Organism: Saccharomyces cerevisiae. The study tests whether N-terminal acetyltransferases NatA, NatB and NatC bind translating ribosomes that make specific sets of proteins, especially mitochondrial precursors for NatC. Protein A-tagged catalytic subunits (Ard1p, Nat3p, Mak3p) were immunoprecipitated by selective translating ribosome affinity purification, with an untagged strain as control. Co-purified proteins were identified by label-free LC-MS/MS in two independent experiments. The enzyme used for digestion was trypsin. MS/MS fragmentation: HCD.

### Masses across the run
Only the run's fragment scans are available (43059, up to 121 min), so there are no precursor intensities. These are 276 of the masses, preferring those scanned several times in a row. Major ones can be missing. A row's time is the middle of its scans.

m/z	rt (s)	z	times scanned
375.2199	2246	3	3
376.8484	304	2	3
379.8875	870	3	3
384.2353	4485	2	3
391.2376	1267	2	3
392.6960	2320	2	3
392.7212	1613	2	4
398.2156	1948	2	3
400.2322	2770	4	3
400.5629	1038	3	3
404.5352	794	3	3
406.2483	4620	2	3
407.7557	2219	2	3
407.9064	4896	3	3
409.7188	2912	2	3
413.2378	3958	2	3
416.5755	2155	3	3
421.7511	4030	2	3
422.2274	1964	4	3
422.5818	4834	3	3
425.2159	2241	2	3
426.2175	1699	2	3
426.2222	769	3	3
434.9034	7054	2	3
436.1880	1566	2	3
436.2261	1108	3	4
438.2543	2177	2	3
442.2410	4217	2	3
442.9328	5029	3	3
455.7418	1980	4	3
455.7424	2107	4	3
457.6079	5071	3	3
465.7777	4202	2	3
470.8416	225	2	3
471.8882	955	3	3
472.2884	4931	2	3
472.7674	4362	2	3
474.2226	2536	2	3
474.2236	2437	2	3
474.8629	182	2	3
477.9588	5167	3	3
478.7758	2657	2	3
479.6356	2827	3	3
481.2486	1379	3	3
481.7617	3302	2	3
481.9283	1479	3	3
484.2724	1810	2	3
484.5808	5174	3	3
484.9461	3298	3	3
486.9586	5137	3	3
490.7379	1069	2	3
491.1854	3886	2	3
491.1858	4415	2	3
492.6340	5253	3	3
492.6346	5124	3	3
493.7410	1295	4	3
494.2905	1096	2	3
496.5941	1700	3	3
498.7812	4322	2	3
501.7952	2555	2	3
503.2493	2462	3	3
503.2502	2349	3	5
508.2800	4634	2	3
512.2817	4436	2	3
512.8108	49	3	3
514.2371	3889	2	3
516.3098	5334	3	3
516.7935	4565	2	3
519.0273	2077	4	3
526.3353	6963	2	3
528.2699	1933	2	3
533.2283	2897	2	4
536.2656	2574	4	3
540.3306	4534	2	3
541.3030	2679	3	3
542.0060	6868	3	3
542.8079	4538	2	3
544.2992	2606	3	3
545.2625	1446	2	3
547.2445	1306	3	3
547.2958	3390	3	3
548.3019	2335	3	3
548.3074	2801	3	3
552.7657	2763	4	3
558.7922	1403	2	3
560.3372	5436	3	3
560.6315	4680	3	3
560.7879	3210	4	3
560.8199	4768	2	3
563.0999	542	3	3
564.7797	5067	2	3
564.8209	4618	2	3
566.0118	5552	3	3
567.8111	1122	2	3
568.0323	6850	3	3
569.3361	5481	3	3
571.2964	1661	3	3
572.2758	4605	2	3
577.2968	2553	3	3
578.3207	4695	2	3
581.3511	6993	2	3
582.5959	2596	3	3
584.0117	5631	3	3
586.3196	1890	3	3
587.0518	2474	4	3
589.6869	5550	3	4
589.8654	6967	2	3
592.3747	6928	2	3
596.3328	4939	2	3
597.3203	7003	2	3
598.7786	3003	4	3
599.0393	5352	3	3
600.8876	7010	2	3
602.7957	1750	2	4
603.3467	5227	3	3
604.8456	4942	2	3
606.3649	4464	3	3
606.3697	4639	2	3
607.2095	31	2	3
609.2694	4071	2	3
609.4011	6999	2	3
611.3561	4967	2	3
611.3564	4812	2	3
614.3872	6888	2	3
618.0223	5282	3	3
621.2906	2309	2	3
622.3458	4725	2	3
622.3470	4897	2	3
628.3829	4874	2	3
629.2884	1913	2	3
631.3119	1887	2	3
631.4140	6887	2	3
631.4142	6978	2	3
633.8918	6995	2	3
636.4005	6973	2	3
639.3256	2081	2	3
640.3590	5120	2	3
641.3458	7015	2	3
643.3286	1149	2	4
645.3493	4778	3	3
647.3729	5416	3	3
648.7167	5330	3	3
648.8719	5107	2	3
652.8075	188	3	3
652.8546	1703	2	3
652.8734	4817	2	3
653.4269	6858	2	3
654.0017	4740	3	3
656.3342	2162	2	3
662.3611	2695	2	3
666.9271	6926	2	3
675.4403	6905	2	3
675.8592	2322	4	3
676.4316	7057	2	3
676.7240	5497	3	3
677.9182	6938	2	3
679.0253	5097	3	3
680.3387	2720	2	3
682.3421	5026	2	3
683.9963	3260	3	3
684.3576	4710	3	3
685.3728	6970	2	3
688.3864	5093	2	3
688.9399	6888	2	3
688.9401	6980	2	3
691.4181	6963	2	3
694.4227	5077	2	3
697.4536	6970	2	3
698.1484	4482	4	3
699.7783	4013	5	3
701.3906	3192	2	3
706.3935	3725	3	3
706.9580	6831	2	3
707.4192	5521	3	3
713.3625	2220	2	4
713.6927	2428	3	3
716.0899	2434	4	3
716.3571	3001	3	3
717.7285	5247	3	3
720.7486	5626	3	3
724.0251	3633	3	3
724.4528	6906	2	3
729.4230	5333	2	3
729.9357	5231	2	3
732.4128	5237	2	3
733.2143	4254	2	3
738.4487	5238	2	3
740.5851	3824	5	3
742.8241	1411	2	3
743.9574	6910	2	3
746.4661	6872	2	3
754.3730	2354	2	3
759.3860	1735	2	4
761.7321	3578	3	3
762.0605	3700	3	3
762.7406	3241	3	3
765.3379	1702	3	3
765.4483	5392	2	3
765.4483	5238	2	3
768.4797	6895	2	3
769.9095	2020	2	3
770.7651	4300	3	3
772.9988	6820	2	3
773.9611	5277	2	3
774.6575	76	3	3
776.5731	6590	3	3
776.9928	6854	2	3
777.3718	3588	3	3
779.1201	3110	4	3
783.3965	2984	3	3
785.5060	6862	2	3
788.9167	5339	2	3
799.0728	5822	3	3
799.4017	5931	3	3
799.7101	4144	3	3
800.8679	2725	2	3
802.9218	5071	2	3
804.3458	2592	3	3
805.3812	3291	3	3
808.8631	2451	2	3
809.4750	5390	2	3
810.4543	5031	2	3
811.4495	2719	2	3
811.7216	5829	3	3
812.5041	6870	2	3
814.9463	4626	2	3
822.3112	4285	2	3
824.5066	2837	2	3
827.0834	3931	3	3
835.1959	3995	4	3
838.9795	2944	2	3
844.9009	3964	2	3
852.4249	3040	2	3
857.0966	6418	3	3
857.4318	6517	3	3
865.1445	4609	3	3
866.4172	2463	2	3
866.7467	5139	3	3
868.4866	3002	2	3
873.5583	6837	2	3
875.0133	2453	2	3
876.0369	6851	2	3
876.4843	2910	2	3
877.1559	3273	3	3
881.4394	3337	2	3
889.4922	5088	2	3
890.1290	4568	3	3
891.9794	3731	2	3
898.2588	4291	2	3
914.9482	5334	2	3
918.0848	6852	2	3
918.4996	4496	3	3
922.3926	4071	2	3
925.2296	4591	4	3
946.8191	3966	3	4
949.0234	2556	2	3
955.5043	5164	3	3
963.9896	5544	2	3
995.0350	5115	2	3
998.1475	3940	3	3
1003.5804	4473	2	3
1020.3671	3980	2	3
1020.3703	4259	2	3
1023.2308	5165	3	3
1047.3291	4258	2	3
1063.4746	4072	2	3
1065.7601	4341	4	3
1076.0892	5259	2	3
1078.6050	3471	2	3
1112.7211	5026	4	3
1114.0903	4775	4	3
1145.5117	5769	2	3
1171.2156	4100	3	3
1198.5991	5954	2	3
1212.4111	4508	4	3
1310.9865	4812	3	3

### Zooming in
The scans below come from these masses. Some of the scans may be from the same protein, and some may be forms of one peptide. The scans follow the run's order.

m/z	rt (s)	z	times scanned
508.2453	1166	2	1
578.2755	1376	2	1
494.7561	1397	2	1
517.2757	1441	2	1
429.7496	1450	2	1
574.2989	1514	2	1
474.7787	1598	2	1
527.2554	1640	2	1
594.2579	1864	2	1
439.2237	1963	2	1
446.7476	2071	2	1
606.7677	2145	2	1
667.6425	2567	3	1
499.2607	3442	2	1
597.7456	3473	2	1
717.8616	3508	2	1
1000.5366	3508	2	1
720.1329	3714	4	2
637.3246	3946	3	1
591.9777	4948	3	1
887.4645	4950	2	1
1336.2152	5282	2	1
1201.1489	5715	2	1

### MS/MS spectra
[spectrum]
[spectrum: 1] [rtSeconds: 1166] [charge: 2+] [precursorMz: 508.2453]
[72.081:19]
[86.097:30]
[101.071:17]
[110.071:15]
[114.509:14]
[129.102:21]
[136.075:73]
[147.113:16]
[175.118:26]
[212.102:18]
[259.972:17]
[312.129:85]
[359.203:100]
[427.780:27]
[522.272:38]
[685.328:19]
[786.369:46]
Annotated peaks: y_1 (175.12), y_3 (359.20), y_5 (685.33), y_6 (786.37), b_2-18 (212.10), a_1 (101.07), Y immonium (136.08)
Best match: QTTYYPSR
Confidence: high, 99%
Source protein: Protein NAM8 (NAM8, Q00539)

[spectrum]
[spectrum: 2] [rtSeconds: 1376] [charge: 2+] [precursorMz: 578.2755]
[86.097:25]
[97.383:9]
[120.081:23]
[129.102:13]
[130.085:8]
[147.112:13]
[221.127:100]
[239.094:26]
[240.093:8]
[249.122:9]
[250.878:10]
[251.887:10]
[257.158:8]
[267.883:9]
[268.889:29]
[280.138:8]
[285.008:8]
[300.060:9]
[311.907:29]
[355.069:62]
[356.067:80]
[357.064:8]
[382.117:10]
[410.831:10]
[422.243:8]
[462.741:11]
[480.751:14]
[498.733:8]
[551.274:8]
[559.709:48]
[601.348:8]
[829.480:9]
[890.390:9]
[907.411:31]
Annotated peaks: y_1 (147.11), y_3 (422.24), y_4 (551.27), y_7 (907.41), b_2 (249.12), y_1-18 (129.10), y_1-17 (130.09), y_2-18 (257.16), y_7-17 (890.39), a_2 (221.13), F immonium (120.08)
Best match: TFNNQEFQK
Confidence: high, 99%
Source protein: General negative regulator of transcription subunit 1 (CDC39, P25655)

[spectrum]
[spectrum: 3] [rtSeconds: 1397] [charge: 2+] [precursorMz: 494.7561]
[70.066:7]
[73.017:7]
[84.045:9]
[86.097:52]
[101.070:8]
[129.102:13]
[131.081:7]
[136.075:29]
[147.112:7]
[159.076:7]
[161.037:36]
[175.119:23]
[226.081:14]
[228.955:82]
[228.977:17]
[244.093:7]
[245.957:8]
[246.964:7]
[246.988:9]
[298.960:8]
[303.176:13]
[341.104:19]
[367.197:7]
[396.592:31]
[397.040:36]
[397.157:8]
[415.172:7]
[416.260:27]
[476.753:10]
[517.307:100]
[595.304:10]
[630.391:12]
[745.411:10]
Annotated peaks: y_1 (175.12), y_2 (303.18), y_3 (416.26), y_4 (517.31), y_5 (630.39), y_6 (745.41), b_2 (244.09), b_2-18 (226.08), b_3-18 (341.10), E-18 immonium (84.05), L/I immonium (86.10), Q immonium (101.07)
Best match: ENDITIQR
Confidence: high, 99%
Source protein: Vacuolar protein sorting-associated protein 1 (VPS1, P21576)

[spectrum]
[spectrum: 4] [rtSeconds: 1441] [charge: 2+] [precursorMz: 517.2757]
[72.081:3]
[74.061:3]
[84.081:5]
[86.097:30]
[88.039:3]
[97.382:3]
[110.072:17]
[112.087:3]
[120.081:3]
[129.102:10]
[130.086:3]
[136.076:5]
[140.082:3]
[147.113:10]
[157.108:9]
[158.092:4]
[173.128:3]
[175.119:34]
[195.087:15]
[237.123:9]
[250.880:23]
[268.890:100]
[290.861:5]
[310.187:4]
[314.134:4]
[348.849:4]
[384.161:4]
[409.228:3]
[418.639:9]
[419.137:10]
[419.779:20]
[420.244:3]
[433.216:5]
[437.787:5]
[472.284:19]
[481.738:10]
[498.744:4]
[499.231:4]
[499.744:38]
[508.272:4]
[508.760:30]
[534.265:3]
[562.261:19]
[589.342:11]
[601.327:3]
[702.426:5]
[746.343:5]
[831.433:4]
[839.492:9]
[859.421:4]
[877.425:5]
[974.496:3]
Annotated peaks: y_1 (175.12), y_4 (472.28), y_5 (601.33), y_7 (877.43), b_3 (433.22), b_4 (562.26), b_6 (746.34), b_7 (859.42), y_1-18 (157.11), y_1-17 (158.09), a_4 (534.27), a_7 (831.43), prec-18^2 (508.27), prec-17^2 (508.76), internal EPS (314.13), L/I immonium (86.10), R-17 immonium (112.09), F immonium (120.08)
Best match: RFEEPSLR
Confidence: high, 99%
Source protein: Vacuolar protein sorting-associated protein 1 (VPS1, P21576)

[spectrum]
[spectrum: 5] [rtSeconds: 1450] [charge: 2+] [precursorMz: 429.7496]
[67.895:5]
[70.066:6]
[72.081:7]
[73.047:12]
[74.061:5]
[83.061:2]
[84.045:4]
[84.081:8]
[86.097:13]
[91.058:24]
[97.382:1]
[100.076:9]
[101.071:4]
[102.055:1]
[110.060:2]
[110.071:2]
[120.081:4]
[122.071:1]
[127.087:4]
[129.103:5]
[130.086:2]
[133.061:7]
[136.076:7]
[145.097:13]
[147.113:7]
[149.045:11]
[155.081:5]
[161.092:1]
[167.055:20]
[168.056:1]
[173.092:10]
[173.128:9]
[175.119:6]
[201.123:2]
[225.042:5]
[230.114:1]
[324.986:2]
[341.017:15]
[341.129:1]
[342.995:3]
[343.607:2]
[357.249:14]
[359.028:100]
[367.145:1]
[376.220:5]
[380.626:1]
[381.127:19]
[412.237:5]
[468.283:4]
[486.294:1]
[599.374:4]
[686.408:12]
Annotated peaks: y_1 (147.11), y_3 (357.25), y_4 (486.29), y_5 (599.37), y_6 (686.41), b_2 (173.09), y_1-18 (129.10), y_1-17 (130.09), y_4-18 (468.28), b_2-18 (155.08), a_2 (145.10), P immonium (70.07), T immonium (74.06), E-18 immonium (84.05), K-17 immonium (84.08), L/I immonium (86.10), E immonium (102.06)
Best match: ATSIEPLK
Confidence: high, 99%
Source protein: General negative regulator of transcription subunit 1 (CDC39, P25655)

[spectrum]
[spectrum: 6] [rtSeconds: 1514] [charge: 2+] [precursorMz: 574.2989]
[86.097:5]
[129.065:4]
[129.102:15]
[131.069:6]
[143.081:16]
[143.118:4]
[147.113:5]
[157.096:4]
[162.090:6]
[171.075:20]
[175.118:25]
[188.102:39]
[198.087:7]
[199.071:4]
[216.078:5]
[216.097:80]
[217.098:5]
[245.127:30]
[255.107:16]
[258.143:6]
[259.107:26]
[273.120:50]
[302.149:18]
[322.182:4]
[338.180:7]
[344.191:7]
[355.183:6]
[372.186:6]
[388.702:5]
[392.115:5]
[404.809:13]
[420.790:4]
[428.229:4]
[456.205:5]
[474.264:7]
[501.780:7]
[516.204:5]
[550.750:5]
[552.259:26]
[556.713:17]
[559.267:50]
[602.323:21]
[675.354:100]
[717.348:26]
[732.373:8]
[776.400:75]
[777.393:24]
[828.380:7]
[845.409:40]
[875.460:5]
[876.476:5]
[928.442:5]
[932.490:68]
Annotated peaks: y_1 (175.12), y_2 (322.18), y_5 (675.35), y_5^2 (338.18), y_6 (776.40), y_6^2 (388.70), y_7 (875.46), y_8 (932.49), b_2 (216.10), b_3 (273.12), b_4 (372.19), b_2-18 (198.09), b_2-17 (199.07), b_3-18 (255.11), b_5-17 (456.21), a_2 (188.10), a_4 (344.19), internal GV-28 (129.10), internal GV (157.10), internal TGV (258.14), b_2 isotope (217.10)
Best match: NTGVTPQQFR
Confidence: high, 99%
Source protein: General negative regulator of transcription subunit 1 (CDC39, P25655)

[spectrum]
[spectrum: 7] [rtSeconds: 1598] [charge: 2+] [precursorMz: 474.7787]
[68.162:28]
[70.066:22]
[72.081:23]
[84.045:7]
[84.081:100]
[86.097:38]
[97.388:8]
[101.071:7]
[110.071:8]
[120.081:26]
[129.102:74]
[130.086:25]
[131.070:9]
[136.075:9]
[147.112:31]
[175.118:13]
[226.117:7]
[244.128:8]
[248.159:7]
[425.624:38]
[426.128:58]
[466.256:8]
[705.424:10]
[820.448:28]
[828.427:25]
Annotated peaks: y_1 (147.11), y_6 (705.42), y_7 (820.45), b_2 (244.13), y_1-18 (129.10), y_1-17 (130.09), b_2-18 (226.12), V immonium (72.08), Q-17 immonium (84.05), K-17 immonium (84.08), L/I immonium (86.10), Q immonium (101.07), F immonium (120.08)
Best match: KDVFAQLK
Confidence: medium, 75%
Source protein: Enhancer of mRNA-decapping protein 3 (EDC3, P39998), if the peptide is right

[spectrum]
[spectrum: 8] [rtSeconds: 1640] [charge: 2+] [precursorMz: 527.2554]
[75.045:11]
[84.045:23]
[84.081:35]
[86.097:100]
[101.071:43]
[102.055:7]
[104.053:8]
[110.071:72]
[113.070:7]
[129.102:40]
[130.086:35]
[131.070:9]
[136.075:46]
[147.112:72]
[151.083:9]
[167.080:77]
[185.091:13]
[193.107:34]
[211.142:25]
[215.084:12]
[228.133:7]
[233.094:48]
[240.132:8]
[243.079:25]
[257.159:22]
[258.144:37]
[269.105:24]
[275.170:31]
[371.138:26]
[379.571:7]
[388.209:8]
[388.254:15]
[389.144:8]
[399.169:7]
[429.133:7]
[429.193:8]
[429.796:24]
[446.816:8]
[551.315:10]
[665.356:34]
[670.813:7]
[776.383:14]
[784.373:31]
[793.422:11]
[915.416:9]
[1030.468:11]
Annotated peaks: y_1 (147.11), y_2 (275.17), y_3 (388.25), y_4 (551.32), y_5 (665.36), y_6 (793.42), b_3 (389.14), y_1-18 (129.10), y_1-17 (130.09), y_2-18 (257.16), y_2-17 (258.14), y_6-17 (776.38), b_2-18 (243.08), b_3-18 (371.14), a_1 (102.06), a_2 (233.09), E-18 immonium (84.05), K-17 immonium (84.08), L/I immonium (86.10), Q immonium (101.07), M immonium (104.05), Y immonium (136.08)
Best match: EMQNYLQK
Confidence: high, 99%
Source protein: General negative regulator of transcription subunit 1 (CDC39, P25655)

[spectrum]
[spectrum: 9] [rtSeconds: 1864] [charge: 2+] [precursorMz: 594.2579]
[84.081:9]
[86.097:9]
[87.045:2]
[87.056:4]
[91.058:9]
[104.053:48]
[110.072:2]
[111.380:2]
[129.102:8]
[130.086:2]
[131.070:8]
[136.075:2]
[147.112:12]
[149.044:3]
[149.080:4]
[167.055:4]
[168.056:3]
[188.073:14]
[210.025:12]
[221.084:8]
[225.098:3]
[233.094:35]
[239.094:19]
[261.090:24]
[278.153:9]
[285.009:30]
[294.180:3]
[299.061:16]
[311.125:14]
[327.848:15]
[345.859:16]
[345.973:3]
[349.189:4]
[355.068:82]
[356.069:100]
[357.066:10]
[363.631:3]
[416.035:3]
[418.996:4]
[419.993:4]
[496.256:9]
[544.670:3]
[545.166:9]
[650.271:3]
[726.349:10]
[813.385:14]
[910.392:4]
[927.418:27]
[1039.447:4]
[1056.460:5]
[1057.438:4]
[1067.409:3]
Annotated peaks: y_1 (147.11), y_2 (278.15), y_3 (349.19), y_4 (496.26), y_6 (726.35), y_7 (813.39), y_8 (927.42), y_9 (1056.46), b_2 (261.09), y_1-18 (129.10), y_1-17 (130.09), y_8-17 (910.39), y_9-17 (1039.45), a_2 (233.09), K-17 immonium (84.08), N immonium (87.06), M immonium (104.05)
Best match: MENSTEFAMK
Confidence: high, 99%
Source protein: General negative regulator of transcription subunit 1 (CDC39, P25655)

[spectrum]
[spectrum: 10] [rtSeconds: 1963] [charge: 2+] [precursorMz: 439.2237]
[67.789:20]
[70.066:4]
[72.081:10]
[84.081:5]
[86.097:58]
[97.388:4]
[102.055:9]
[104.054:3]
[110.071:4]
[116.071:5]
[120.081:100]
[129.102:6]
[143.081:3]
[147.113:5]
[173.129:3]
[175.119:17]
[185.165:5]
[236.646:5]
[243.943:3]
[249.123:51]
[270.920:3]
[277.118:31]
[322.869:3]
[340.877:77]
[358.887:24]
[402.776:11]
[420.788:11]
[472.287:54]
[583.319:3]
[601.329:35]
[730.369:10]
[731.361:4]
Compared with scan 4, this peptide measures about 156.10 Da lighter. Recurring here: scan 4's y_1, y_4 and y_5. Moved by the same mass: that scan's b_3 to 277.12 (b_2 here).
Annotated peaks: y_1 (175.12), y_4 (472.29), y_4^2 (236.65), y_5 (601.33), y_6 (730.37), b_2 (277.12), y_5-18 (583.32), a_2 (249.12), P immonium (70.07), L/I immonium (86.10), E immonium (102.06), F immonium (120.08)
Best match: FEEPSLR
Confidence: high, 98%
Source protein: Vacuolar protein sorting-associated protein 1 (VPS1, P21576)

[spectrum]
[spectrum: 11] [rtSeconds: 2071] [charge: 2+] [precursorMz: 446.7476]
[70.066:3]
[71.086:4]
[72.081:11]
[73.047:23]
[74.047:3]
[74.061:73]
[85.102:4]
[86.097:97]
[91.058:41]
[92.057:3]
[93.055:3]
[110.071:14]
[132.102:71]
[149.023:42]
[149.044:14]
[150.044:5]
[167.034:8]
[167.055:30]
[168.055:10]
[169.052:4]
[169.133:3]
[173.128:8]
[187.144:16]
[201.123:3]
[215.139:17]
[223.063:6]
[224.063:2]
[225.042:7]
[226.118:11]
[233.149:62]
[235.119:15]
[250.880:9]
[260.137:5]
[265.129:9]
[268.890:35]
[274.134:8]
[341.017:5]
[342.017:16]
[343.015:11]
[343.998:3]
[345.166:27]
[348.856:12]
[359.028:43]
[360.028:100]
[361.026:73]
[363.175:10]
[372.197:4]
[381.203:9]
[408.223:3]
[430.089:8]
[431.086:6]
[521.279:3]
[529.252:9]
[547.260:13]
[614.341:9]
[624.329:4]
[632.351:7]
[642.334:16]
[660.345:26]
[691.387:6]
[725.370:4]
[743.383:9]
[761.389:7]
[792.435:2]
Annotated peaks: y_1 (132.10), y_2 (233.15), b_2 (235.12), b_3 (363.18), b_5 (547.26), b_5^2 (274.13), b_6 (660.35), b_7 (761.39), b_7^2 (381.20), y_2-18 (215.14), b_3-18 (345.17), b_5-18 (529.25), b_5-18^2 (265.13), b_6-18 (642.33), b_7-18 (743.38), b_7-18^2 (372.20), a_6 (632.35), P immonium (70.07), T immonium (74.06), L/I immonium (86.10), H immonium (110.07)
Best match: HPQPSITL
Confidence: high, 98%
Source protein: Eukaryotic translation initiation factor 4E (CDC33, P07260)

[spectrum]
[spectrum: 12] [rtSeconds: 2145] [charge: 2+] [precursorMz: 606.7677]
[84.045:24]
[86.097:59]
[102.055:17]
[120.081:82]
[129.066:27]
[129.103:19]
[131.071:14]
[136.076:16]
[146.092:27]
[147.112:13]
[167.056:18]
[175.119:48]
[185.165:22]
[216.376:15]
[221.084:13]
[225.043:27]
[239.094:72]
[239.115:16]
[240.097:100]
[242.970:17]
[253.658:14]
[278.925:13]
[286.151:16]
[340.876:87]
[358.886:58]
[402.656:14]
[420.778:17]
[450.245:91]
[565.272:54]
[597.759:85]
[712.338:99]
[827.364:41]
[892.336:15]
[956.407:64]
Annotated peaks: y_1 (175.12), y_3 (450.25), y_4 (565.27), y_5 (712.34), y_6 (827.36), y_7 (956.41), y_2-17 (286.15), b_2-18 (239.12), b_2-17 (240.10), prec-18^2 (597.76), E-18 immonium (84.05), E immonium (102.06), F immonium (120.08)
Best match: QQEDFDFQR
Confidence: high, 99%
Source protein: Enhancer of mRNA-decapping protein 3 (EDC3, P39998)

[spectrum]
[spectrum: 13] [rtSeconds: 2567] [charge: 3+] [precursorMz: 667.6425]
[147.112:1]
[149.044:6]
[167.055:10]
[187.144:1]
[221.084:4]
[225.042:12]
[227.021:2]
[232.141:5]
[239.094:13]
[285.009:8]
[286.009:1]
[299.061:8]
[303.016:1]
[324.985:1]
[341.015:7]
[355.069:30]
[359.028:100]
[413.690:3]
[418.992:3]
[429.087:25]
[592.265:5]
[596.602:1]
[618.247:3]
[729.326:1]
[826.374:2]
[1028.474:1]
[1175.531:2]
Annotated peaks: y_2 (232.14), y_6 (592.27), y_7 (729.33), y_8 (826.37), y_8^2 (413.69), b_9 (1028.47), b_10 (1175.53), a_2 (187.14)
Best match: LTDDGHLEFFPHSSAN[Deamidated]GR
Confidence: fairly high, 85%
Source protein: Eukaryotic translation initiation factor 4E (CDC33, P07260)

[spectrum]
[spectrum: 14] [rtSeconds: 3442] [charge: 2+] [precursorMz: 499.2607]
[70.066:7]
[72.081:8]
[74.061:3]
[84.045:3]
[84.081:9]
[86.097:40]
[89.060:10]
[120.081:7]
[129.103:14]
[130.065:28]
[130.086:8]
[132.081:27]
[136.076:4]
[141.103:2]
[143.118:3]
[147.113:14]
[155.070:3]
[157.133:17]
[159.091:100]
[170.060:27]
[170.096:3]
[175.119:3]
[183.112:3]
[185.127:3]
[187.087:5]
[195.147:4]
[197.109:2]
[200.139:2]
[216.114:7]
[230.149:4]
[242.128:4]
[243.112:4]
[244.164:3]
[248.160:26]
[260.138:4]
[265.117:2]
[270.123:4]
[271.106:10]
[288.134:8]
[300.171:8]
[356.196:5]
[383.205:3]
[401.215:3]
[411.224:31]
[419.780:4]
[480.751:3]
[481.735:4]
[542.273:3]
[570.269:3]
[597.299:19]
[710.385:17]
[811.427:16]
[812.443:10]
Annotated peaks: y_1 (147.11), y_2 (248.16), y_3 (411.22), y_4 (597.30), y_5 (710.39), y_6 (811.43), b_2 (288.13), b_3 (401.22), y_1-18 (129.10), y_1-17 (130.09), y_2-18 (230.15), b_2-18 (270.12), b_3-18 (383.21), a_2 (260.14), internal YT (265.12), internal LW (300.17), T immonium (74.06), K-17 immonium (84.08), L/I immonium (86.10), Y immonium (136.08), W immonium (159.09)
Best match: WTLWYTK
Confidence: high, 99%
Source protein: Eukaryotic translation initiation factor 4E (CDC33, P07260)

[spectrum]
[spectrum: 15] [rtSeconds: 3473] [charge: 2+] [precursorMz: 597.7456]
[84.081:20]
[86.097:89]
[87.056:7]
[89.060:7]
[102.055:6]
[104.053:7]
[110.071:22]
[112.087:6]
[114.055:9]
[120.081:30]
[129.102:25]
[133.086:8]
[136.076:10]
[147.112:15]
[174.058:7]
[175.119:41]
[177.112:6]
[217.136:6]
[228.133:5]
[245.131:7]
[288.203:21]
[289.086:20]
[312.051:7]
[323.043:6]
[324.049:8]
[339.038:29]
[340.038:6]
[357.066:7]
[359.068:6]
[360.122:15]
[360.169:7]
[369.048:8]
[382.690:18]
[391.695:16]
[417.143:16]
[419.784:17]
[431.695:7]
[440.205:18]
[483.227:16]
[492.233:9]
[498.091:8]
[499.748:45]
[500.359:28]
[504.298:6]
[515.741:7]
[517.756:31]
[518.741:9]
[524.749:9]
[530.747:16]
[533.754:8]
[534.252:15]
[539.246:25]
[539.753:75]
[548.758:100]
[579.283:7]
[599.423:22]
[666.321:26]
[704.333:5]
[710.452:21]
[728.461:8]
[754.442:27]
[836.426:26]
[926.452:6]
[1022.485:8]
Annotated peaks: no ion series assigned
Best match: not identified

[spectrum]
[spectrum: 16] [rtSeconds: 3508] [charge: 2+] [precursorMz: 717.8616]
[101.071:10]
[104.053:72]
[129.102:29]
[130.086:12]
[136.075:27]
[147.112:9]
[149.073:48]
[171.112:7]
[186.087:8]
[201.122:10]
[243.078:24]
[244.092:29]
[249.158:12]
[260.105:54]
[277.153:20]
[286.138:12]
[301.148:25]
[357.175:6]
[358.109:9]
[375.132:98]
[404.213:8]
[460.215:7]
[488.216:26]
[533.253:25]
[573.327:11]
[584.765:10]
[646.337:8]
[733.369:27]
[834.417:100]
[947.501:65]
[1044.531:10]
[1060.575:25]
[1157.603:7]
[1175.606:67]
Annotated peaks: y_1 (147.11), y_3 (404.21), y_4 (533.25), y_5 (646.34), y_6 (733.37), y_7 (834.42), y_8 (947.50), y_9 (1060.58), y_10 (1175.61), b_2 (260.11), b_3 (375.13), b_4 (488.22), y_1-18 (129.10), y_1-17 (130.09), y_10-18 (1157.60), b_2-17 (243.08), b_3-17 (358.11), internal SL (201.12), internal QD (244.09), internal QDL (357.18), Q immonium (101.07), M immonium (104.05)
Best match: MQDLLTSLEQEK
Confidence: high, 99%
Source protein: Ribosome biogenesis protein SLX9 (SLX9, P53251)

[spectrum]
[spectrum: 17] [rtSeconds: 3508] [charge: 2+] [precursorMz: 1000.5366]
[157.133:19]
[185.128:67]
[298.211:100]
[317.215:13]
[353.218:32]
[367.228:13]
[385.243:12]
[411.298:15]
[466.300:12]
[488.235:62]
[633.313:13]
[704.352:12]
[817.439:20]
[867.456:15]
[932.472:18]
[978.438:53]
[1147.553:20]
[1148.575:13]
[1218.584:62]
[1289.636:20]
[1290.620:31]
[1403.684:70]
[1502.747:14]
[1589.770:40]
Annotated peaks: y_3 (317.22), y_6 (633.31), y_7 (704.35), y_8 (817.44), y_9 (932.47), y_11 (1147.55), y_12 (1218.58), y_13 (1289.64), y_14 (1403.68), y_15 (1502.75), y_16 (1589.77), b_2 (185.13), b_3 (298.21), b_4 (411.30), a_2 (157.13)
Best match: AIILSVNAANTDLANSDGLK
Confidence: high, 99%
Source protein: Vacuolar protein sorting-associated protein 1 (VPS1, P21576)

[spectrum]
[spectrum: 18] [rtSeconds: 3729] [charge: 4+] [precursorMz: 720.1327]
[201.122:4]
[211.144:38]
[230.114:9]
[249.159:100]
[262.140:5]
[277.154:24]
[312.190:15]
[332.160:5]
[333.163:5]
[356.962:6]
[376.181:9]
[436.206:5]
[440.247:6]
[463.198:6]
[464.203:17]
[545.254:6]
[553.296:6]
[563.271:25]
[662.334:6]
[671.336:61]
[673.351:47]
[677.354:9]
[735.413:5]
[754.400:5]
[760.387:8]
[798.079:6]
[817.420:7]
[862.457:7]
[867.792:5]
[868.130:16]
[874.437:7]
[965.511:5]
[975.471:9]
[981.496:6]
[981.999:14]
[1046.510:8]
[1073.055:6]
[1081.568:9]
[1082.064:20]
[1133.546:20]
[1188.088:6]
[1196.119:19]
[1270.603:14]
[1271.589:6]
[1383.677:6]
Annotated peaks: y_2 (262.14), y_3 (376.18), y_6 (673.35), y_7 (760.39), y_8 (874.44), y_9 (975.47), y_10 (1046.51), y_11 (1133.55), y_12 (1270.60), y_13 (1383.68), y_15^2 (817.42), y_18^2 (981.50), y_20^2 (1081.57), y_22^2 (1196.12), y_24^3 (867.79), b_2 (277.15), y_20-17^2 (1073.06), a_2 (249.16), internal SL (201.12), internal LP (211.14), internal TQ (230.11), internal PIT (312.19), internal PITQ (440.25), y_24^3 isotope (868.13), y_20^2 isotope (1082.06)
Best match: YLPITQSLNITHLIHSATNSPSINDK
Confidence: high, 99%
Source protein: Enhancer of mRNA-decapping protein 3 (EDC3, P39998)

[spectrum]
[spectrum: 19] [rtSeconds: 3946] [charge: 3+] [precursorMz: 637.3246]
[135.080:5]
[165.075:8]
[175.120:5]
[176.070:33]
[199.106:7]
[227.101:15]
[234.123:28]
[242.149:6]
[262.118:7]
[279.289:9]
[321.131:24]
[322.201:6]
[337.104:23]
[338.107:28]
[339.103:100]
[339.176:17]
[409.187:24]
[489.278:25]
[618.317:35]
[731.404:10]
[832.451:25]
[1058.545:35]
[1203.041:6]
Annotated peaks: y_1 (175.12), y_4 (489.28), y_5 (618.32), y_6 (731.40), y_7 (832.45), y_9 (1058.55), b_2 (262.12), b_3 (409.19), a_2 (234.12), internal TP (199.11), internal PE (227.10), internal LQ (242.15)
Best match: NFFLQTTPETLESNLR
Confidence: high, 99%
Source protein: General negative regulator of transcription subunit 1 (CDC39, P25655)

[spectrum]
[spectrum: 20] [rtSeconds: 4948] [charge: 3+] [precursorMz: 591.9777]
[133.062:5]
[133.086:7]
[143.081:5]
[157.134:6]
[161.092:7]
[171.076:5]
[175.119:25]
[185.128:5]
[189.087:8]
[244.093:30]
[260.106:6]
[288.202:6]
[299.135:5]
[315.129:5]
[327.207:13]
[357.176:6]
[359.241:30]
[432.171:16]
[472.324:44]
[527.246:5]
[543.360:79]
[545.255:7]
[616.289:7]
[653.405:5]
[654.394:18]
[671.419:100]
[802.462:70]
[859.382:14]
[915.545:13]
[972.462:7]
Annotated peaks: y_1 (175.12), y_2 (288.20), y_3 (359.24), y_4 (472.32), y_5 (543.36), y_6 (671.42), y_7 (802.46), y_8 (915.55), b_2 (189.09), b_4 (432.17), b_5 (545.26), b_6 (616.29), b_8 (859.38), b_9 (972.46), y_6-17 (654.39), b_2-18 (171.08), b_3-18 (299.14), b_5-18 (527.25), a_2 (161.09), internal LA-28 (157.13), internal LA (185.13), internal QD (244.09), internal MQ (260.11), internal ADQ (315.13), internal QDL (357.18)
Best match: STQDLADQLMQAIAIR
Confidence: high, 99%
Source protein: General negative regulator of transcription subunit 1 (CDC39, P25655)

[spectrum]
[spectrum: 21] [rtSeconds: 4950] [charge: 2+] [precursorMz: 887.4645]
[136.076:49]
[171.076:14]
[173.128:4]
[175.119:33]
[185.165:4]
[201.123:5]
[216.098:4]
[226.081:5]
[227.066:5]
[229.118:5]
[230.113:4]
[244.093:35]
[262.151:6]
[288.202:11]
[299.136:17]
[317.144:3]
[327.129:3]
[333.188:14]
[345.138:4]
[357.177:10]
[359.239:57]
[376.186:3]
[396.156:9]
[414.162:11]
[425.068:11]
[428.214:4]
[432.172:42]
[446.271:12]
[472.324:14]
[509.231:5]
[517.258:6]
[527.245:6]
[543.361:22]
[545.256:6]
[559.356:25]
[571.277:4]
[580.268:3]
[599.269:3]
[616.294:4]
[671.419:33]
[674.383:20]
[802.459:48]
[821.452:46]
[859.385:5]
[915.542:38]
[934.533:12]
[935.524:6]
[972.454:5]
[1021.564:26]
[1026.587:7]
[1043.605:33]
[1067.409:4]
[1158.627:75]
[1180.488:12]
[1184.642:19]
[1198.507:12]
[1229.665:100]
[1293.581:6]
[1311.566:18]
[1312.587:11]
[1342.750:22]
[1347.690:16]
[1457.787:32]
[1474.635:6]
The same neutral mass as scan 20, in a different charge state and at about the same time. The peaks in common include that scan's y_1, y_2, y_3, y_4, y_5, y_6, y_7 and y_8.
Annotated peaks: y_1 (175.12), y_2 (288.20), y_3 (359.24), y_4 (472.32), y_5 (543.36), y_6 (671.42), y_7 (802.46), y_8 (915.54), y_9 (1043.61), y_10 (1158.63), y_11 (1229.67), y_12 (1342.75), y_13 (1457.79), b_3 (317.14), b_4 (432.17), b_5 (545.26), b_6 (616.29), b_8 (859.39), b_9 (972.45), b_2-18 (171.08), b_3-18 (299.14), b_4-18 (414.16), b_5-18 (527.25), b_6-17 (599.27), a_5 (517.26), internal DL-28 (201.12), internal QD-28 (216.10), internal DL (229.12), internal TQ (230.11), internal QD (244.09), internal TQD-18 (327.13), internal TQD (345.14), internal QDL (357.18), internal QDLA (428.21)
Best match: STQDLADQLMQAIAIR
Confidence: high, 99%
Source protein: General negative regulator of transcription subunit 1 (CDC39, P25655)

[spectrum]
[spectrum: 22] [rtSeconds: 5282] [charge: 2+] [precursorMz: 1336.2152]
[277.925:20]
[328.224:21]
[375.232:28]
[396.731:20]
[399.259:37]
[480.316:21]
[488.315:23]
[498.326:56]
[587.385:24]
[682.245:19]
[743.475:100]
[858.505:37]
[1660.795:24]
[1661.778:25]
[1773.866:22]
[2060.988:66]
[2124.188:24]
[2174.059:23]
Annotated peaks: y_3 (375.23), y_4 (488.32), y_5 (587.39), y_7 (743.48), y_8 (858.51), y_15 (1660.80), y_16 (1773.87), y_19 (2060.99), y_20 (2174.06), b_3 (328.22), b_4 (399.26), b_5 (498.33), b_5-18 (480.32)
Best match: TLLAVIGETIDEDDSQIN[Deamidated]GVVLSIR
Confidence: fairly high, 90%
Source protein: Eukaryotic translation initiation factor 4E (CDC33, P07260)

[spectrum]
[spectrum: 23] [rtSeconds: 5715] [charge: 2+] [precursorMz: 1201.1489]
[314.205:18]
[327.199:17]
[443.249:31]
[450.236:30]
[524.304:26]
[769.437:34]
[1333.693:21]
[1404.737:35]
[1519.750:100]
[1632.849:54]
Annotated peaks: y_4 (450.24), y_12 (1333.69), y_13 (1404.74), y_14 (1519.75), y_15 (1632.85), b_3 (314.21), b_4 (443.25), b_7 (769.44), b_5-18 (524.30), internal VNL (327.20)
Best match: SLLEVNLIDATELDNVLVTAMK
Confidence: fairly high, 90%
Source protein: General negative regulator of transcription subunit 1 (CDC39, P25655)

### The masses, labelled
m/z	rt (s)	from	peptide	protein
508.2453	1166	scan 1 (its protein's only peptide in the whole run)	QTTYYPSR	NAM8 (rests on one peptide)
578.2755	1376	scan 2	TFNNQEFQK	CDC39
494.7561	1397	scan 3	ENDITIQR	VPS1
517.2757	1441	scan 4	RFEEPSLR	VPS1
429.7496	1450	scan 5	ATSIEPLK	CDC39
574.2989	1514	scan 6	NTGVTPQQFR	CDC39
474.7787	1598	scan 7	KDVFAQLK (uncertain)	EDC3, if the peptide is right
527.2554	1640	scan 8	EMQNYLQK	CDC39
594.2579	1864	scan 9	MENSTEFAMK	CDC39
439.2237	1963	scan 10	FEEPSLR	VPS1
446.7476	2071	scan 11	HPQPSITL	CDC33
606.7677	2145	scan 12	QQEDFDFQR	EDC3
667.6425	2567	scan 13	LTDDGHLEFFPHSSAN[Deamidated]GR	CDC33
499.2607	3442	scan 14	WTLWYTK	CDC33
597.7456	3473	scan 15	no label	-
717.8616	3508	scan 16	MQDLLTSLEQEK	SLX9
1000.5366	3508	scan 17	AIILSVNAANTDLANSDGLK	VPS1
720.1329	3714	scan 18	YLPITQSLNITHLIHSATNSPSINDK	EDC3
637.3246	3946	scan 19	NFFLQTTPETLESNLR	CDC39
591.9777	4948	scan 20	STQDLADQLMQAIAIR	CDC39
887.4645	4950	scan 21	STQDLADQLMQAIAIR	CDC39
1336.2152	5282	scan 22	TLLAVIGETIDEDDSQIN[Deamidated]GVVLSIR	CDC33
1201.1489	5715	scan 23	SLLEVNLIDATELDNVLVTAMK	CDC39

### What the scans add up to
- Scans 2, 5, 6, 8, 9, 19, 20, 21 and 23: 8 peptides of General negative regulator of transcription subunit 1 (CDC39, P25655). These scans cover residues 116-124, 171-186, 600-607, 1154-1161, 1209-1224, 1256-1265, 1479-1500 and 1503-1512 of its 2108 residues.
- Scans 3, 4, 10 and 17: 4 peptides of Vacuolar protein sorting-associated protein 1 (VPS1, P21576). These scans cover residues 211-230, 458-465 and 676-683 of its 704 residues.
- Scans 11, 13, 14 and 22: 4 peptides of Eukaryotic translation initiation factor 4E (CDC33, P07260). These scans cover residues 43-49, 133-157 and 188-213 of its 213 residues.
- Scans 12 and 18: 2 peptides of Enhancer of mRNA-decapping protein 3 (EDC3, P39998). These scans cover residues 101-109 and 208-233 of its 551 residues. Scan 7 may belong here too.